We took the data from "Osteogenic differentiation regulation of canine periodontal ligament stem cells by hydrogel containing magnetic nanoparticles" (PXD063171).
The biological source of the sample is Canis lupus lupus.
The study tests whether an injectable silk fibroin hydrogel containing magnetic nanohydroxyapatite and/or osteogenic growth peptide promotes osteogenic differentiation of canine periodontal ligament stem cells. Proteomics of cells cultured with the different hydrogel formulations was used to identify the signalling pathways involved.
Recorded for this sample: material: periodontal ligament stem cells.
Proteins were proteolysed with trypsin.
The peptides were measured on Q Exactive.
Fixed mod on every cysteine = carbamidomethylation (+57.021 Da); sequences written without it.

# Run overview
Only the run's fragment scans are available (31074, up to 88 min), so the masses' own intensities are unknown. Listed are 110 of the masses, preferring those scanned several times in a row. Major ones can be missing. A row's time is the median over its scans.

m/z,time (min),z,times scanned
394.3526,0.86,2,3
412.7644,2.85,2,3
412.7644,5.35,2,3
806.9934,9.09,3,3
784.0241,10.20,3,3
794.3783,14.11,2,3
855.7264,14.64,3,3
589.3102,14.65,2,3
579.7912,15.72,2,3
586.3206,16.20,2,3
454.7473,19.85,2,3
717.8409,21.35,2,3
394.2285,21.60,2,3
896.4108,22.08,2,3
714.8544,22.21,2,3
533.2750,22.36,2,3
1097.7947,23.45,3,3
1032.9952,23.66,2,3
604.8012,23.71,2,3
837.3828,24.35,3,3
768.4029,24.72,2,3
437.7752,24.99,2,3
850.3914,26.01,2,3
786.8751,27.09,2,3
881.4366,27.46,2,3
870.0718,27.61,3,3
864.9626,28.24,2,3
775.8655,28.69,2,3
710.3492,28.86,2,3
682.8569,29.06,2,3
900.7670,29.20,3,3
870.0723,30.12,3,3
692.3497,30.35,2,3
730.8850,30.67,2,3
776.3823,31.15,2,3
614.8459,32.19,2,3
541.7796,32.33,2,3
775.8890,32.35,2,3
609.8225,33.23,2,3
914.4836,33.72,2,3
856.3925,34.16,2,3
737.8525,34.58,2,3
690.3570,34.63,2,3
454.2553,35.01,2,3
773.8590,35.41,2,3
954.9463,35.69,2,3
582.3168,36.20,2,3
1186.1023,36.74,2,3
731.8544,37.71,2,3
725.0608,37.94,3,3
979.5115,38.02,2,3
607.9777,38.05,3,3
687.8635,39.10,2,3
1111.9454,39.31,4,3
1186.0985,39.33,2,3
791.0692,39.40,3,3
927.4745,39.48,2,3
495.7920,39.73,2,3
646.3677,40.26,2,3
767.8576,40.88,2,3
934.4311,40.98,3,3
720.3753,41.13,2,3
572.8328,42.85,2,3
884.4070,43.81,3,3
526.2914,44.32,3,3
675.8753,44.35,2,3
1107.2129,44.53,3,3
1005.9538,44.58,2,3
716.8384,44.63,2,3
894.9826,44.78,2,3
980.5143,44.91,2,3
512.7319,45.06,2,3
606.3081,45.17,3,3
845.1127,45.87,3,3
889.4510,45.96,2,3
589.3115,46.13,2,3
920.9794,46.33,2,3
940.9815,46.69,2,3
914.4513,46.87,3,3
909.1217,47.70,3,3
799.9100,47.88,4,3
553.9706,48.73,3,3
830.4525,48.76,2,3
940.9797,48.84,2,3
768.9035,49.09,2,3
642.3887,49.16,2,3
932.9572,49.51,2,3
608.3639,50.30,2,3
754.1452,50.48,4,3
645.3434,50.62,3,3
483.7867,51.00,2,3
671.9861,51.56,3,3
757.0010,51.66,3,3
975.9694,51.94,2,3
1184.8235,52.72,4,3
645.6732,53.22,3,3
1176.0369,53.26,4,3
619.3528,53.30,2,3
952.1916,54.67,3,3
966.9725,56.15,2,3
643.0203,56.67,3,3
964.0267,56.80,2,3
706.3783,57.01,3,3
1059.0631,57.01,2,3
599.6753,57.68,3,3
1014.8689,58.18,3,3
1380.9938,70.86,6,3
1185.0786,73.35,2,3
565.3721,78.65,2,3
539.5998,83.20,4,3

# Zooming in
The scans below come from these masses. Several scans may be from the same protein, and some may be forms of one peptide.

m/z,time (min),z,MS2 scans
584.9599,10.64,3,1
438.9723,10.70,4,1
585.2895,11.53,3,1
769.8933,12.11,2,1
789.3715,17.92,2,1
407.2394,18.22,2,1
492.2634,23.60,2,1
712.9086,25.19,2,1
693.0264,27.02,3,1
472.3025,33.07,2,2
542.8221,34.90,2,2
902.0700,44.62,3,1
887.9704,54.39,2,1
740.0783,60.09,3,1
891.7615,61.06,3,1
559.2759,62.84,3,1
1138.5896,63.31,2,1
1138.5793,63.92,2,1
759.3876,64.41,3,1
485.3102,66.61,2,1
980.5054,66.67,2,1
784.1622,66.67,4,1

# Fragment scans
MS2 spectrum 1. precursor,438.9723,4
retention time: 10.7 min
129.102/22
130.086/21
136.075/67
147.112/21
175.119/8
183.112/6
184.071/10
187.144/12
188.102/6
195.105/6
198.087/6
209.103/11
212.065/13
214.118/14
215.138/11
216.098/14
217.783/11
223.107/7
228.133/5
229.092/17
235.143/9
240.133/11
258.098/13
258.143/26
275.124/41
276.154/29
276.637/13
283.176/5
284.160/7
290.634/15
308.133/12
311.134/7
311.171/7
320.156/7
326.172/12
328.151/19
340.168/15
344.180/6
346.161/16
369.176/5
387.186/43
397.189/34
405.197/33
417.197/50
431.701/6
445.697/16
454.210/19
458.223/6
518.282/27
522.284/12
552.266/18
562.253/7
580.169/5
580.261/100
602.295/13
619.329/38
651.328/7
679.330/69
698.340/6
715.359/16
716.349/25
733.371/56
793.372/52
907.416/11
Fragment matches:
147.112: y1
276.154: y2
405.197: y3
518.282: y4
619.329: y5
733.371: y6
275.124: b2
346.161: b3
417.197: b4
209.103: b4 2+
580.261: b5
290.634: b5 2+
679.330: b6
340.168: b6 2+
793.372: b7
397.189: b7 2+
907.416: b8
454.210: b8 2+
129.102: y1-H2O
130.086: y1-NH3
258.143: y2-H2O
387.186: y3-H2O
602.295: y5-NH3
715.359: y6-H2O
716.349: y6-NH3
328.151: b3-H2O
562.253: b5-H2O
445.697: b8-NH3 2+
552.266: a5
187.144: TI-CO internal
188.102: NT-CO internal
198.087: NT-H2O internal
214.118: VN internal
215.138: TI internal
216.098: NT internal
228.133: NL internal
229.092: NN internal
326.172: TIE-H2O internal
344.180: TIE internal
458.223: NTIE internal
136.075: immonium Y
Match: HHAAYVNNLNTIEEK, near certain, 99%

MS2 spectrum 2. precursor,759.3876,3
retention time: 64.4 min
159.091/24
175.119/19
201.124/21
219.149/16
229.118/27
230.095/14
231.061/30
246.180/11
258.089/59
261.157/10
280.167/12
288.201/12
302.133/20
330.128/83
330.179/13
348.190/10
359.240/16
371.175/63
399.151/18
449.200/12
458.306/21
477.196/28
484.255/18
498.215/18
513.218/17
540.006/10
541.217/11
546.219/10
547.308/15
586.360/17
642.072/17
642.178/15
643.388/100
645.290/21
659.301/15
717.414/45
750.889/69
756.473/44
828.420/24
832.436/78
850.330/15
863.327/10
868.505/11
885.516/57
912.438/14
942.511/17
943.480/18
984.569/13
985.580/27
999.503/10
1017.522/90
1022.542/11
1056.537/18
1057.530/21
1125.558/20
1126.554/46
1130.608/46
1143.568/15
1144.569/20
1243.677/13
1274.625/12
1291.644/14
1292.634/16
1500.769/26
Fragment matches:
246.180: y2
547.308: y5
717.414: y7
832.436: y8
1017.522: y10
1130.608: y11
1243.677: y12
1500.769: y14
750.889: y14 2+
231.061: b2
330.128: b3
477.196: b4
943.480: y9-NH3
999.503: y10-H2O
659.301: b6-H2O
302.133: a3
449.200: a4
330.179: FLS-H2O internal
348.190: FLS internal
371.175: PCI internal
484.255: PCIL internal
Match: DDVFLSVPCILGQN(+0.98)GISDVVK, near certain, 99%

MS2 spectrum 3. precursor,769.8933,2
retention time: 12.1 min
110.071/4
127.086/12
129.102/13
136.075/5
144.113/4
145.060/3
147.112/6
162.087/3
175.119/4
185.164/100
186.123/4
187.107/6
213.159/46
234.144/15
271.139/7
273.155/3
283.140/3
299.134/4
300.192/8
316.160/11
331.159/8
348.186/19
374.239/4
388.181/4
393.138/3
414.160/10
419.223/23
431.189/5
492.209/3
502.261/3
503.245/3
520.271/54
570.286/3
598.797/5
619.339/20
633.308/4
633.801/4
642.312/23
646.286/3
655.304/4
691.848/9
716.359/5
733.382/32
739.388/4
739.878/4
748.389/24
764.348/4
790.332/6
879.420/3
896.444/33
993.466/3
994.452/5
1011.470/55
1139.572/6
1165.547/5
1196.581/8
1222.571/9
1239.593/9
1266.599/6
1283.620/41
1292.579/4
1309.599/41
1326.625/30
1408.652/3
Fragment matches: none made
Match: no confident match

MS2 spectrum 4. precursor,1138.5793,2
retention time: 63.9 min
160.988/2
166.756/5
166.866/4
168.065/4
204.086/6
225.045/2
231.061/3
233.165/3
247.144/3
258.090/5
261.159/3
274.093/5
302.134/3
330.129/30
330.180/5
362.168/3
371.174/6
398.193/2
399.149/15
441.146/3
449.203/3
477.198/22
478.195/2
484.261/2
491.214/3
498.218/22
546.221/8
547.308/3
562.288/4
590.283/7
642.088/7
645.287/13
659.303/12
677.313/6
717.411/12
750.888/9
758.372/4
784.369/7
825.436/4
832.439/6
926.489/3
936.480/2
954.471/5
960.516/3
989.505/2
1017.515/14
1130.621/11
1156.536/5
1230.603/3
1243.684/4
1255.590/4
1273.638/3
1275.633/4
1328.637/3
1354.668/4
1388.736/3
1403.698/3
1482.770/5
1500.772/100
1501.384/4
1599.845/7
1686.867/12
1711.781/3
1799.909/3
Same neutral mass as scan 2, at another charge and at about the same time. The peaks in common include scan 2's y5, y7, y8, y10, y11, y12, y14 and y14 2+.
Fragment matches:
547.308: y5
717.411: y7
832.439: y8
1017.515: y10
1130.621: y11
1243.684: y12
1403.698: y13
1500.772: y14
750.888: y14 2+
1599.845: y15
1686.867: y16
231.061: b2
330.129: b3
477.198: b4
590.283: b5
677.313: b6
1482.770: y14-H2O
659.303: b6-H2O
758.372: b7-H2O
302.134: a3
449.203: a4
562.288: a5
233.165: FL-CO internal
247.144: VF internal
258.090: PC internal
261.159: FL internal
362.168: DVF internal
371.174: PCI internal
484.261: PCIL internal
Match: DDVFLSVPCILGQN(+0.98)GISDVVK, near certain, 99%

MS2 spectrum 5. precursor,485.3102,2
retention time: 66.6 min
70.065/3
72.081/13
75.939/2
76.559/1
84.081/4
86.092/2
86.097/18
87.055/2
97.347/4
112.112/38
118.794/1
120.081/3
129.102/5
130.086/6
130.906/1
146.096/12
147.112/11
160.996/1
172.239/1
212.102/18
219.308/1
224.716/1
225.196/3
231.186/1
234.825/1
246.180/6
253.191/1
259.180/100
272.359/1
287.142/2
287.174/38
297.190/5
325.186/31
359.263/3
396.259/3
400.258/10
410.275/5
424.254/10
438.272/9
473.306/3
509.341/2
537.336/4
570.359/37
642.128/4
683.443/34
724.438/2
Fragment matches:
147.112: y1
246.180: y2
359.263: y3
473.306: y4
570.359: y5
683.443: y6
287.174: b2
400.258: b3
724.438: b6
129.102: y1-H2O
130.086: y1-NH3
146.096: a1
259.180: a2
212.102: PN internal
325.186: IPN internal
424.254: PNIV internal
438.272: IIPN internal
70.065: immonium P
72.081: immonium V
84.081: immonium K-NH3
86.097: immonium L/I
87.055: immonium N
120.081: immonium F
Match: (+26.02)-FIIPNIVK, very likely, 85%

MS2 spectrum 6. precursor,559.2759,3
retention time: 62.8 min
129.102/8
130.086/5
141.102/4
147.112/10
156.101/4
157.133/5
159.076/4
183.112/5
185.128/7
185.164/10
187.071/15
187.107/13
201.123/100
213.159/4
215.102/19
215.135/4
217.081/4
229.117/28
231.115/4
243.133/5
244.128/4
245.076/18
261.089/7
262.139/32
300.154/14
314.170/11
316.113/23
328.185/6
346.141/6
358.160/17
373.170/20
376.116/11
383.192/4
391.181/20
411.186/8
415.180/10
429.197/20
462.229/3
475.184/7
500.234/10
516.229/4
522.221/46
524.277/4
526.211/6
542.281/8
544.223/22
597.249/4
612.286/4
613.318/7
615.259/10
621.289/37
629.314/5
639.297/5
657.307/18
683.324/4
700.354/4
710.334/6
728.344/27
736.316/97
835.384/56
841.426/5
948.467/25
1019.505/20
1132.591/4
Fragment matches:
147.112: y1
262.139: y2
391.181: y3
522.221: y4
621.289: y5
736.316: y6
835.384: y7
948.467: y8
1019.505: y9
1132.591: y10
229.117: b2
300.154: b3
415.180: b4
544.223: b5
657.307: b6
728.344: b7
841.426: b8
129.102: y1-H2O
130.086: y1-NH3
244.128: y2-H2O
373.170: y3-H2O
526.211: b5-H2O
639.297: b6-H2O
710.334: b7-H2O
201.123: a2
516.229: a5
629.314: a6
700.354: a7
157.133: LA-CO internal
159.076: AD-CO internal
185.128: LA internal
185.164: LV-CO internal
187.071: AD internal
187.107: VD-CO internal
213.159: LV internal
215.102: VD internal
217.081: DE-CO internal
231.115: VM internal
243.133: EL internal
245.076: DE internal
261.089: ME internal
314.170: ELA internal
316.113: ADE internal
328.185: LVD internal
346.141: DVM internal
358.160: DEL internal
376.116: MED internal
429.197: LADE internal
475.184: DVME internal
Match: DLADELALVDVMEDK, near certain, 99%

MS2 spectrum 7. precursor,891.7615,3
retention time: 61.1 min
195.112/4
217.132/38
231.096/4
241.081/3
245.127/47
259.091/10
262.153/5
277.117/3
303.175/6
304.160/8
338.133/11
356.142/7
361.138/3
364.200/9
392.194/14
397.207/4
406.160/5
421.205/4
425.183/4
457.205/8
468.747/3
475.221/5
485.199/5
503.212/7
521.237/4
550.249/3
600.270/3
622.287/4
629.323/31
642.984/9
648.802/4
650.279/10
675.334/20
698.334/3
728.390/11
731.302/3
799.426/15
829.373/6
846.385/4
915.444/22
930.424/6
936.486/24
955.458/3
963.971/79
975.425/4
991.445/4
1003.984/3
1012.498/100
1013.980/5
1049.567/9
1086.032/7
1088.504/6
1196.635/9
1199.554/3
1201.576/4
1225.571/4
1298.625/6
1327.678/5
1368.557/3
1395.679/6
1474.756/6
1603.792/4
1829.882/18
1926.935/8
Fragment matches:
304.160: y2
629.323: y5
728.390: y6
799.426: y7
936.486: y8
468.747: y8 2+
1049.567: y9
1196.635: y10
1327.678: y11
1474.756: y12
1603.792: y13
1829.882: y15
915.444: y15 2+
1926.935: y16
963.971: y16 2+
1012.498: y17 2+
1086.032: y18 2+
259.091: b2
356.142: b3
503.212: b4
650.279: b5
955.458: y16-NH3 2+
1003.984: y17-NH3 2+
241.081: b2-H2O
338.133: b3-H2O
485.199: b4-H2O
231.096: a2
622.287: a5
195.112: PP internal
217.132: PF-CO internal
245.127: PF internal
277.117: EF internal
392.194: PFF internal
406.160: EEF internal
421.205: PPPE internal
521.237: EPFF internal
550.249: PPPEE internal
731.302: PPEEFM internal
Match: EEPFFPPPEEFMFIHAVPVEER, near certain, 99%

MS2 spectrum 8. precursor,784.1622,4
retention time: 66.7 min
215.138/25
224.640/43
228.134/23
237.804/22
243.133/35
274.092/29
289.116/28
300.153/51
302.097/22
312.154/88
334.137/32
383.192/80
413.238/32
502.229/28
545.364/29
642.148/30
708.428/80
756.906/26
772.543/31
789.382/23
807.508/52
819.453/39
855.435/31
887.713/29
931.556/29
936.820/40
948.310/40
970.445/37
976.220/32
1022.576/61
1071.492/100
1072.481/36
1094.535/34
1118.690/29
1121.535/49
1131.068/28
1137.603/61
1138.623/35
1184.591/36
Fragment matches: none made
Match: unidentified

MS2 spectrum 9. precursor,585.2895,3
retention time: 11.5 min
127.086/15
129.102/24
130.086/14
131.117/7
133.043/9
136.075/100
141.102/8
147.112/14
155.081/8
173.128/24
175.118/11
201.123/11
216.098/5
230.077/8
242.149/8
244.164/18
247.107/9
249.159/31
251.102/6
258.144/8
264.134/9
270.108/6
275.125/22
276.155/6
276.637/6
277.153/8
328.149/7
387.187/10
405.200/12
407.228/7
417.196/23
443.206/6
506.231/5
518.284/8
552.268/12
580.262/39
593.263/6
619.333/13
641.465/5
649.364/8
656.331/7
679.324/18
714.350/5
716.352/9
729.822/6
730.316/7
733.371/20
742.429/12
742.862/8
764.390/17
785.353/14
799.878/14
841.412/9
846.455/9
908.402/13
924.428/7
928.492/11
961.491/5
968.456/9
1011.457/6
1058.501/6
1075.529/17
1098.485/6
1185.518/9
Compared with scan 1, this peptide measures about 0.99 Da heavier. Recurring here: scan 1's b5, b6, y1, y2, y3, y4, y5 and y6. Moved by the same mass: scan 1's b8 to 908.402.
Fragment matches:
147.112: y1
276.155: y2
405.200: y3
518.284: y4
619.333: y5
733.371: y6
846.455: y7
961.491: y8
1075.529: y9
275.125: b2
417.196: b4
580.262: b5
679.324: b6
908.402: b8
129.102: y1-H2O
130.086: y1-NH3
258.144: y2-H2O
387.187: y3-H2O
716.352: y6-NH3
1058.501: y9-NH3
328.149: b3-H2O
552.268: a5
216.098: NT internal
230.077: NN(+0.98) internal
443.206: HAAY internal
136.075: immonium Y
Match: HHAAYVNN(+0.98)LNTIEEK, very likely, 90% or HHAAYVN(+0.98)NLNTIEEK, long shot, 10%
The doubt is over which residue is modified.

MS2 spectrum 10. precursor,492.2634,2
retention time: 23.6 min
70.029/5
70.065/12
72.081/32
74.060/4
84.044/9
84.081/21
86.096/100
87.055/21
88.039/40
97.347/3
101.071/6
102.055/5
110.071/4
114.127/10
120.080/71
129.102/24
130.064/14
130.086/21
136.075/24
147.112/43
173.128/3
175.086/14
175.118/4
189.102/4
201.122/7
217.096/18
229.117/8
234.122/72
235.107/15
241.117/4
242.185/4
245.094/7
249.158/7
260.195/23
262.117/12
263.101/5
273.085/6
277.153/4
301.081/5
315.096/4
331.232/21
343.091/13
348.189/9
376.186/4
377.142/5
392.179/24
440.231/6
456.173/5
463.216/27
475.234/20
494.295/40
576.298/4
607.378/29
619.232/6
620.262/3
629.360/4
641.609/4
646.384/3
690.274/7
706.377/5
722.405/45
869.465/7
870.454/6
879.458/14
Fragment matches:
147.112: y1
260.195: y2
331.232: y3
494.295: y4
607.378: y5
722.405: y6
869.465: y7
262.117: b2
377.142: b3
129.102: y1-H2O
130.086: y1-NH3
242.185: y2-H2O
245.094: b2-NH3
87.055: a1
234.122: a2
201.122: DI-CO internal
229.117: DI internal
235.107: YA internal
249.158: IY-CO internal
263.101: FD internal
277.153: IY internal
348.189: IYA internal
376.186: FDI internal
392.179: DIY internal
463.216: DIYA internal
84.081: immonium K-NH3
86.096: immonium L/I
88.039: immonium D
120.080: immonium F
136.075: immonium Y
Match: NFDIYAIK, near certain, 99%

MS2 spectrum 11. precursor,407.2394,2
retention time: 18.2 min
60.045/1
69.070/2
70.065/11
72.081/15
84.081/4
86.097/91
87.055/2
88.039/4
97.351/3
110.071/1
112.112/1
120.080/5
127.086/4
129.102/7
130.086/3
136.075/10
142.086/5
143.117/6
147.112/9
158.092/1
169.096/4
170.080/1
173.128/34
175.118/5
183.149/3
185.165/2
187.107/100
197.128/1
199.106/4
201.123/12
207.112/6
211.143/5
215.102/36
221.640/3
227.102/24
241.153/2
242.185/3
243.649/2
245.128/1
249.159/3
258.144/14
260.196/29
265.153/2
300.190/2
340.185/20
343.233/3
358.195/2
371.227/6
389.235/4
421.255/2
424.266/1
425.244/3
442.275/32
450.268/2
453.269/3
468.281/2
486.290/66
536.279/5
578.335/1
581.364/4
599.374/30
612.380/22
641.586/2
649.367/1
Fragment matches:
147.112: y1
260.196: y2
389.235: y3
486.290: y4
243.649: y4 2+
599.374: y5
300.190: y5 2+
215.102: b2
129.102: y1-H2O
130.086: y1-NH3
242.185: y2-H2O
371.227: y3-H2O
468.281: y4-H2O
581.364: y5-H2O
88.039: a1
187.107: a2
183.149: IP-CO internal
199.106: PE-CO internal
211.143: IP internal
227.102: PE internal
340.185: IPE internal
453.269: IPEL internal
70.065: immonium P
72.081: immonium V
84.081: immonium K-NH3
86.097: immonium L/I
Match: DVIPELK, near certain, 99%

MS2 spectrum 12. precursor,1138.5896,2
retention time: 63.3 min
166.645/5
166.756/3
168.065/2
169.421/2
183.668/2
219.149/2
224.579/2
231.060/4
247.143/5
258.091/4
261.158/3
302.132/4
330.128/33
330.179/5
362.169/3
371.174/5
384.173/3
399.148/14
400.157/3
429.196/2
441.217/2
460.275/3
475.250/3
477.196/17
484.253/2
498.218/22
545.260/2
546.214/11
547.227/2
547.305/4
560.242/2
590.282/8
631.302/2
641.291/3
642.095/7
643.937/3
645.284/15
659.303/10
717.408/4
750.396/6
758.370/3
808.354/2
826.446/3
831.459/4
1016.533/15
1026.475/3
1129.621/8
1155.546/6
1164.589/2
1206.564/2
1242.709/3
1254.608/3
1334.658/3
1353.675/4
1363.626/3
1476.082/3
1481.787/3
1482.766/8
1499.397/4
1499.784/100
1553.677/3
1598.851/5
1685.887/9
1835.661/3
Fragment matches:
460.275: y4
547.305: y5
717.408: y7
831.459: y8
1016.533: y10
1129.621: y11
1242.709: y12
1499.784: y14
750.396: y14 2+
1598.851: y15
1685.887: y16
231.060: b2
330.128: b3
477.196: b4
590.282: b5
1482.766: y14-NH3
659.303: b6-H2O
758.370: b7-H2O
302.132: a3
219.149: VF-CO internal
247.143: VF internal
258.091: PC internal
261.158: FL internal
362.169: DVF internal
371.174: PCI internal
475.250: DVFL internal
Match: DDVFLSVPCILGQNGISDVVK with an M+1 precursor, near certain, 99%

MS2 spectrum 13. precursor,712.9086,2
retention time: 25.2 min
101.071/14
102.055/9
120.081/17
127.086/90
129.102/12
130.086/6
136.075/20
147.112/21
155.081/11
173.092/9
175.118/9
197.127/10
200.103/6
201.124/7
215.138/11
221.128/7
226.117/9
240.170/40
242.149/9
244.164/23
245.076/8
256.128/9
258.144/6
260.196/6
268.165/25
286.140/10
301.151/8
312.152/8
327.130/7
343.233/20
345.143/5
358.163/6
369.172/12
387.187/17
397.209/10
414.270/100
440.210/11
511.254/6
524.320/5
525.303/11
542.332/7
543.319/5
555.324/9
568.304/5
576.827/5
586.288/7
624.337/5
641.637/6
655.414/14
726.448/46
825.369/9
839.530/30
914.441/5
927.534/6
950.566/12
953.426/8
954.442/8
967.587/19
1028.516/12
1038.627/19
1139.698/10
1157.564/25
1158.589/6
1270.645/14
Fragment matches:
147.112: y1
260.196: y2
414.270: y4
542.332: y5
655.414: y6
726.448: y7
839.530: y8
967.587: y9
1038.627: y10
286.140: b3
387.187: b4
586.288: b6
129.102: y1-H2O
130.086: y1-NH3
525.303: y5-NH3
950.566: y9-NH3
369.172: b4-H2O
440.210: b5-H2O
258.144: a3
268.165: PGL internal
301.151: TAQ internal
101.071: immonium Q
Match: GDITAQIALQPGLK, near certain, 99%

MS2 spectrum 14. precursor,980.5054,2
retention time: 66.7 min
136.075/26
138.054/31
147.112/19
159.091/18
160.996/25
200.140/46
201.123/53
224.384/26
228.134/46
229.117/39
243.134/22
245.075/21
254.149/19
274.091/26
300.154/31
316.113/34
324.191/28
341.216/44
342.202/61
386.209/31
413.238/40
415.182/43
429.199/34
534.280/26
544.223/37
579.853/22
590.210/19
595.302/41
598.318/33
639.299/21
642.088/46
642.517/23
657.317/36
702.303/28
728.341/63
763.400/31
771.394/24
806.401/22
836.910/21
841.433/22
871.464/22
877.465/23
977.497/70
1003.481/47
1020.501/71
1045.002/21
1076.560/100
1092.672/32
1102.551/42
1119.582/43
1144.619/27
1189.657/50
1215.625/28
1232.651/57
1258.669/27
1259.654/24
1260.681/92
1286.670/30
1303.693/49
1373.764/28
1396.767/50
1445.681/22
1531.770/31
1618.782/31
Against scan 6, the neutral mass is about 284.19 Da heavier. Shared peaks include scan 6's b2, b3, b4, b5, b6, b7, b8 and y1. Moved by the same mass: scan 6's y4 to 806.401 (y6 here), y6 to 1020.501 (y8 here), y7 to 1119.582 (y9 here), y8 to 1232.651 (y10 here), y9 to 1303.693 (y11 here).
Fragment matches:
147.112: y1
806.401: y6
1020.501: y8
1119.582: y9
1232.651: y10
1303.693: y11
229.117: b2
300.154: b3
415.182: b4
544.223: b5
657.317: b6
728.341: b7
841.433: b8
1003.481: y8-NH3
1102.551: y9-NH3
1215.625: y10-NH3
1286.670: y11-NH3
639.299: b6-H2O
201.123: a2
316.113: ADE internal
429.199: LADE internal
Match: DLADELALVDVMEDK(+43.01)LK, very likely, 85%

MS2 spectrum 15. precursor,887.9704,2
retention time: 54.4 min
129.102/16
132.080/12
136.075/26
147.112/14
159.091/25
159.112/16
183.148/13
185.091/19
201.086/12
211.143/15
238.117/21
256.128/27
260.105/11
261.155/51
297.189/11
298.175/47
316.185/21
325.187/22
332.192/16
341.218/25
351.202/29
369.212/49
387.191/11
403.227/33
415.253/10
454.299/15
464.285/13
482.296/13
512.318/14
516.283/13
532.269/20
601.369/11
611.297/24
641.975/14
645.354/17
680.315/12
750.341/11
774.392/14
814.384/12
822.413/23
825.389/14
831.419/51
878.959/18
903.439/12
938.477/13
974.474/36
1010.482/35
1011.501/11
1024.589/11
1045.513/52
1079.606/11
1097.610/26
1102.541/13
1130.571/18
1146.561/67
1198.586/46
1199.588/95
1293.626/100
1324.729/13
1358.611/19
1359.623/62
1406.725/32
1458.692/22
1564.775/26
Fragment matches:
147.112: y1
261.155: y3
332.192: y4
403.227: y5
532.269: y6
645.354: y7
774.392: y8
903.439: y9
974.474: y10
1045.513: y11
1146.561: y12
1293.626: y13
1564.775: y16
831.419: y17 2+
211.143: b2
369.212: b4
482.296: b5
1130.571: b11
129.102: y1-H2O
822.413: y17-H2O 2+
351.202: b4-H2O
464.285: b5-H2O
183.148: a2
341.218: a4
454.299: a5
878.959: precursor-H2O 2+
201.086: AE internal
238.117: PGT-H2O internal
256.128: PGT internal
516.283: PGTIF internal
Match: LPGTIFTAAEEIEAAGGK, very likely, 90%

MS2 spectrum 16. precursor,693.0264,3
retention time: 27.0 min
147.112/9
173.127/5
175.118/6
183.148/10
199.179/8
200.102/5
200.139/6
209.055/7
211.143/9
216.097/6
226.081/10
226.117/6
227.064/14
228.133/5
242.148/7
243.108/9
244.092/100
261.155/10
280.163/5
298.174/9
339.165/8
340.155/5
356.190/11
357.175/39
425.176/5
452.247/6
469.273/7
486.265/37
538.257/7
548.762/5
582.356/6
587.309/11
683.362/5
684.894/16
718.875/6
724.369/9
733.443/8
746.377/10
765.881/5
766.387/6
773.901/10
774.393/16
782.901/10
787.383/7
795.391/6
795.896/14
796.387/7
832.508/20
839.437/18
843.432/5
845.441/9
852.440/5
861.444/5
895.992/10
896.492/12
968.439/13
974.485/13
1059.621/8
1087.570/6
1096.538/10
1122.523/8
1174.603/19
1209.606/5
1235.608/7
Fragment matches: none made
Match: none found

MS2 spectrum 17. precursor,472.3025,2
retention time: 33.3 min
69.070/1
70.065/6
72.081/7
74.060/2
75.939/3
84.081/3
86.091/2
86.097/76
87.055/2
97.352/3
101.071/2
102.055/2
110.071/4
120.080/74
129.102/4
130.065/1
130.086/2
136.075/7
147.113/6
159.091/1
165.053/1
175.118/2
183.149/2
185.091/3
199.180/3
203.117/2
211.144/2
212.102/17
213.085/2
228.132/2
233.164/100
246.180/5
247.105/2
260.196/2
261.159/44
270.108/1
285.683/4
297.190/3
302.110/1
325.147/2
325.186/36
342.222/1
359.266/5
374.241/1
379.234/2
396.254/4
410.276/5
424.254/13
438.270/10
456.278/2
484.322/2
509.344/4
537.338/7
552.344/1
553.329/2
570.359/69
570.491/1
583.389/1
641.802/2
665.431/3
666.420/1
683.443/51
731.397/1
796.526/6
Relative to scan 5, this peptide measures about 26.02 Da lighter. The peaks in common include that scan's y1, y2, y3, y5 and y6. Moved by the same mass: scan 5's b2 to 261.159, b3 to 374.241.
Fragment matches:
147.113: y1
246.180: y2
359.266: y3
570.359: y5
285.683: y5 2+
683.443: y6
342.222: y6 2+
796.526: y7
261.159: b2
374.241: b3
129.102: y1-H2O
130.086: y1-NH3
456.278: y4-NH3
553.329: y5-NH3
666.420: y6-NH3
233.164: a2
183.149: IP-CO internal
211.144: IP internal
212.102: PN internal
228.132: NI internal
325.186: IPN internal
424.254: PNIV internal
438.270: IIPN internal
70.065: immonium P
72.081: immonium V
84.081: immonium K-NH3
86.097: immonium L/I
87.055: immonium N
120.080: immonium F
Match: FIIPNIVK, near certain, 99%

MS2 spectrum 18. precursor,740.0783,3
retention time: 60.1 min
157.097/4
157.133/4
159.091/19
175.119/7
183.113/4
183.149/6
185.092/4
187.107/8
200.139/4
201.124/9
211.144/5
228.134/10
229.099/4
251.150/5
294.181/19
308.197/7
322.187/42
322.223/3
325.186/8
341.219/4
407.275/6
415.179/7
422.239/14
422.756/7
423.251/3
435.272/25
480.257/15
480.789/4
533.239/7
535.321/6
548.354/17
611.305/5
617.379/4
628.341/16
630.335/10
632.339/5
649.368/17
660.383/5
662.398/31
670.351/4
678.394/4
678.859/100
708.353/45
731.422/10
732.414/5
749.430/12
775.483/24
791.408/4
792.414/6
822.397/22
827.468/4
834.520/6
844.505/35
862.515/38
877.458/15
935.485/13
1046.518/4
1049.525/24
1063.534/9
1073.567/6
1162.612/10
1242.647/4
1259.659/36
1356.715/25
Fragment matches:
294.181: y2
480.257: y3
611.305: y4
708.353: y5
822.397: y6
935.485: y7
1049.525: y8
1162.612: y9
1259.659: y10
630.335: y10 2+
1356.715: y11
678.859: y11 2+
322.187: b3
435.272: b4
548.354: b5
662.398: b6
775.483: b7
862.515: b8
670.351: y11-NH3 2+
844.505: b8-H2O
422.756: b8-H2O 2+
423.251: b8-NH3 2+
157.133: a2
407.275: a4
834.520: a8
157.097: SP-CO internal
183.113: LS-H2O internal
183.149: PL-CO internal
185.092: SP internal
200.139: LN-CO internal
201.124: LS internal
211.144: PL internal
228.134: LN internal
229.099: PM internal
251.150: HI internal
308.197: PPL internal
325.186: PLN internal
341.219: ILN internal
415.179: PMW internal
422.239: PPLN internal
535.321: PPLNL internal
649.368: PPLNLN internal
159.091: immonium W
Match: IAHILNLSPPLNLNPMWFK, near certain, 99%

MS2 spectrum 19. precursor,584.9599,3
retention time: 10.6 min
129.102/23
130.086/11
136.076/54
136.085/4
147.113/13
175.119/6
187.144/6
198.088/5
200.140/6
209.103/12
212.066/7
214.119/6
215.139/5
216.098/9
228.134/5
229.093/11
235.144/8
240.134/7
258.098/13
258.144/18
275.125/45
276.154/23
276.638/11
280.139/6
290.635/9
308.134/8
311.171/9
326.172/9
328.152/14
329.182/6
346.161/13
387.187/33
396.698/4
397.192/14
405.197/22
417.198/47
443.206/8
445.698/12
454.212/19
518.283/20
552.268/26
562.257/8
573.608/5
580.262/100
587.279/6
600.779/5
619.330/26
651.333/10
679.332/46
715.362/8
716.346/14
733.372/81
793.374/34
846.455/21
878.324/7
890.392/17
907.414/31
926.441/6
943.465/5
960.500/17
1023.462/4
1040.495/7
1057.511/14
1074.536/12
The same neutral mass as scan 1, at another charge and at about the same time. Shared peaks include that scan's b8, b8 2+, y1, y2, y3, y4, y5 and y6.
Fragment matches:
147.113: y1
276.154: y2
405.197: y3
518.283: y4
619.330: y5
733.372: y6
846.455: y7
960.500: y8
1074.536: y9
275.125: b2
346.161: b3
417.198: b4
209.103: b4 2+
580.262: b5
290.635: b5 2+
679.332: b6
793.374: b7
397.192: b7 2+
907.414: b8
454.212: b8 2+
129.102: y1-H2O
130.086: y1-NH3
258.144: y2-H2O
387.187: y3-H2O
715.362: y6-H2O
716.346: y6-NH3
943.465: y8-NH3
1057.511: y9-NH3
328.152: b3-H2O
562.257: b5-H2O
890.392: b8-NH3
445.698: b8-NH3 2+
552.268: a5
651.333: a6
187.144: TI-CO internal
198.088: NT-H2O internal
200.140: NL-CO internal
214.119: VN internal
215.139: TI internal
216.098: NT internal
228.134: NL internal
229.093: NN internal
280.139: HAA internal
311.171: LNT-H2O internal
329.182: LNT internal
443.206: HAAY internal
136.076: immonium Y
Match: HHAAYVNNLNTIEEK, near certain, 99%

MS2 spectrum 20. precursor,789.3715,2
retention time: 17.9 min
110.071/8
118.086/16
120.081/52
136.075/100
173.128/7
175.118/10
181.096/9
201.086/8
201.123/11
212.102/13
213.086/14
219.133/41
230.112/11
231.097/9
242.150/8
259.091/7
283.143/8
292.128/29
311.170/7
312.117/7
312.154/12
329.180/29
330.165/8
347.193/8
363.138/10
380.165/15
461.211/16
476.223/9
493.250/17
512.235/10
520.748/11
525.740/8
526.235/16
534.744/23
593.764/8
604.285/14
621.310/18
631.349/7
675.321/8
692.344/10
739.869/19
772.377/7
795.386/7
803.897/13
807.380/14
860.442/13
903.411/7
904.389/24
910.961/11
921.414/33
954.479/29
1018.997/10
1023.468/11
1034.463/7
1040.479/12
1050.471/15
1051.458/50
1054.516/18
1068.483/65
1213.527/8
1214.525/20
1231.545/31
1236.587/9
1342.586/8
Fragment matches:
118.086: y1
219.133: y2
347.193: y3
380.165: b3
493.250: b4
621.310: b5
692.344: b6
807.380: b7
921.414: b8
461.211: b8 2+
1068.483: b9
534.744: b9 2+
1231.545: b10
201.123: y2-H2O
329.180: y3-H2O
330.165: y3-NH3
363.138: b3-NH3
476.223: b4-NH3
604.285: b5-NH3
675.321: b6-NH3
903.411: b8-H2O
904.389: b8-NH3
1050.471: b9-H2O
1051.458: b9-NH3
525.740: b9-H2O 2+
526.235: b9-NH3 2+
1213.527: b10-H2O
1214.525: b10-NH3
1342.586: b11-NH3
212.102: QT-H2O internal
230.112: QT internal
242.150: LQ internal
292.128: YQ internal
110.071: immonium H
120.081: immonium F
136.075: immonium Y
Match: QNHLQADNFYQTV, near certain, 99%

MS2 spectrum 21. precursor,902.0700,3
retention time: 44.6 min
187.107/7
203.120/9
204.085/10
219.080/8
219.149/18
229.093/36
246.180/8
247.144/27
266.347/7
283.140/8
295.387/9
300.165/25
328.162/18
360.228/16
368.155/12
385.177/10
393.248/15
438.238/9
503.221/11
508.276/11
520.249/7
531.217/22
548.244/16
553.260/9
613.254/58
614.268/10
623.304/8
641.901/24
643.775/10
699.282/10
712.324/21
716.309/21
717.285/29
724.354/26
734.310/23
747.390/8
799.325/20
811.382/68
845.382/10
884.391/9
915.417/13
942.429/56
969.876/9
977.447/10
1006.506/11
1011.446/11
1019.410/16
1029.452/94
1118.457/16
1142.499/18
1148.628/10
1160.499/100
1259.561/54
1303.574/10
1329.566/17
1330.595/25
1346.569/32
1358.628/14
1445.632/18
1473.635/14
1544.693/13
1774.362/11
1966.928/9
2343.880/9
Fragment matches:
246.180: y2
393.248: y3
508.276: y4
623.304: y5
724.354: y6
811.382: y7
942.429: y8
1029.452: y9
1259.561: y11
1358.628: y12
1473.635: y13
229.093: b3
328.162: b4
385.177: b5
548.244: b6
734.310: b8
1160.499: b12
1346.569: b14
1445.632: b15
1544.693: b16
1011.446: y9-H2O
977.447: y18-NH3 2+
368.155: b5-NH3
531.217: b6-NH3
716.309: b8-H2O
717.285: b8-NH3
1142.499: b12-H2O
300.165: a4
520.249: a6
219.080: MS internal
219.149: FV-CO internal
247.144: FV internal
613.254: PSNQAD internal
Match: GGNVGYGEPSNQADVVMSMSTDDFVK, near certain, 99%

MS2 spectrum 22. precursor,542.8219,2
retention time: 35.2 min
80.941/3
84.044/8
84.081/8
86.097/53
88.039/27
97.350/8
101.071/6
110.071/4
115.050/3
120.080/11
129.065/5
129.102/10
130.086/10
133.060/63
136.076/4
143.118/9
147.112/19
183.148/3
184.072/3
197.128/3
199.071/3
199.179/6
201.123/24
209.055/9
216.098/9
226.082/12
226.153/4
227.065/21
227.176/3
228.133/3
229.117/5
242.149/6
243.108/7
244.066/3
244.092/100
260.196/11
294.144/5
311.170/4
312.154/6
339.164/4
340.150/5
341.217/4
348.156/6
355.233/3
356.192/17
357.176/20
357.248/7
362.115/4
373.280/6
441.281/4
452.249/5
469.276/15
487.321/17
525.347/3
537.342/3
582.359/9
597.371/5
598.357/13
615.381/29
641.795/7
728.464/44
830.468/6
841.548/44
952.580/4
Fragment matches:
147.112: y1
260.196: y2
373.280: y3
487.321: y4
615.381: y5
728.464: y6
841.548: y7
244.092: b2
357.176: b3
129.102: y1-H2O
130.086: y1-NH3
598.357: y5-NH3
952.580: y8-NH3
226.082: b2-H2O
227.065: b2-NH3
339.164: b3-H2O
340.150: b3-NH3
452.249: b4-H2O
88.039: a1
216.098: a2
199.179: LI-CO internal
227.176: LI internal
228.133: NL internal
242.149: QL internal
243.108: QN internal
341.217: NLL internal
355.233: QLI internal
356.192: IQN internal
469.276: LIQN internal
84.044: immonium Q-NH3
84.081: immonium K-NH3
86.097: immonium L/I
101.071: immonium Q
Match: DQLIQNLLK, near certain, 99%

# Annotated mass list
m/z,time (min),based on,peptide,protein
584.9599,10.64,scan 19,HHAAYVNNLNTIEEK,"Superoxide dismutase [Mn], mitochondrial (A0A8C0NBV0)"
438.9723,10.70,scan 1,HHAAYVNNLNTIEEK,"Superoxide dismutase [Mn], mitochondrial (A0A8C0NBV0)"
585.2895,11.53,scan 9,HHAAYVNN(+0.98)LNTIEEK (site uncertain),"Superoxide dismutase [Mn], mitochondrial (A0A8C0NBV0)"
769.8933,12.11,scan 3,unassigned,-
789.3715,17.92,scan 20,QNHLQADNFYQTV,CRIM1
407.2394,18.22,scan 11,DVIPELK,HSDL2
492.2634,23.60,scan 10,NFDIYAIK,HSDL2
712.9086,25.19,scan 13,GDITAQIALQPGLK,"Superoxide dismutase [Mn], mitochondrial (A0A8C0NBV0)"
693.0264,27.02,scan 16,unassigned,-
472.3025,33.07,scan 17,FIIPNIVK,LDHA
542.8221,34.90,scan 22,DQLIQNLLK,LDHA
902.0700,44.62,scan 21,GGNVGYGEPSNQADVVMSMSTDDFVK,HSDL2
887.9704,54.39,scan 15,LPGTIFTAAEEIEAAGGK,HSDL2
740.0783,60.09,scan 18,IAHILNLSPPLNLNPMWFK,HSDL2
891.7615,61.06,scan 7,EEPFFPPPEEFMFIHAVPVEER,HNRNPUL2
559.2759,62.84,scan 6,DLADELALVDVMEDK,LDHA
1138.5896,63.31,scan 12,DDVFLSVPCILGQNGISDVVK with an M+1 precursor,LDHA
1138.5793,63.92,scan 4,DDVFLSVPCILGQN(+0.98)GISDVVK,LDHA
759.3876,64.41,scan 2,DDVFLSVPCILGQN(+0.98)GISDVVK,LDHA
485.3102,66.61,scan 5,(+26.02)-FIIPNIVK,LDHA
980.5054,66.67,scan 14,DLADELALVDVMEDK(+43.01)LK,LDHA
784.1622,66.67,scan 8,unassigned,-

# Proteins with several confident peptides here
- Scans 1, 9, 13 and 19: 2 peptides of Superoxide dismutase [Mn], mitochondrial (A0A8C0NBV0). These scans cover residues 151-165 and 173-186 of its 495 residues.
- Scans 2, 4, 5, 6, 12, 14, 17 and 22: 5 peptides of L-lactate dehydrogenase (LDHA, A0A8C0PCN9). These scans cover residues 65-73, 102-118, 178-185 and 344-364 of its 391 residues.
- Scans 10, 11, 15, 18 and 21: 5 peptides of Hydroxysteroid dehydrogenase-like protein 2 (HSDL2, A0A8C0SST8). These scans cover residues 50-67, 145-163, 256-263, 289-295 and 353-378 of its 418 residues.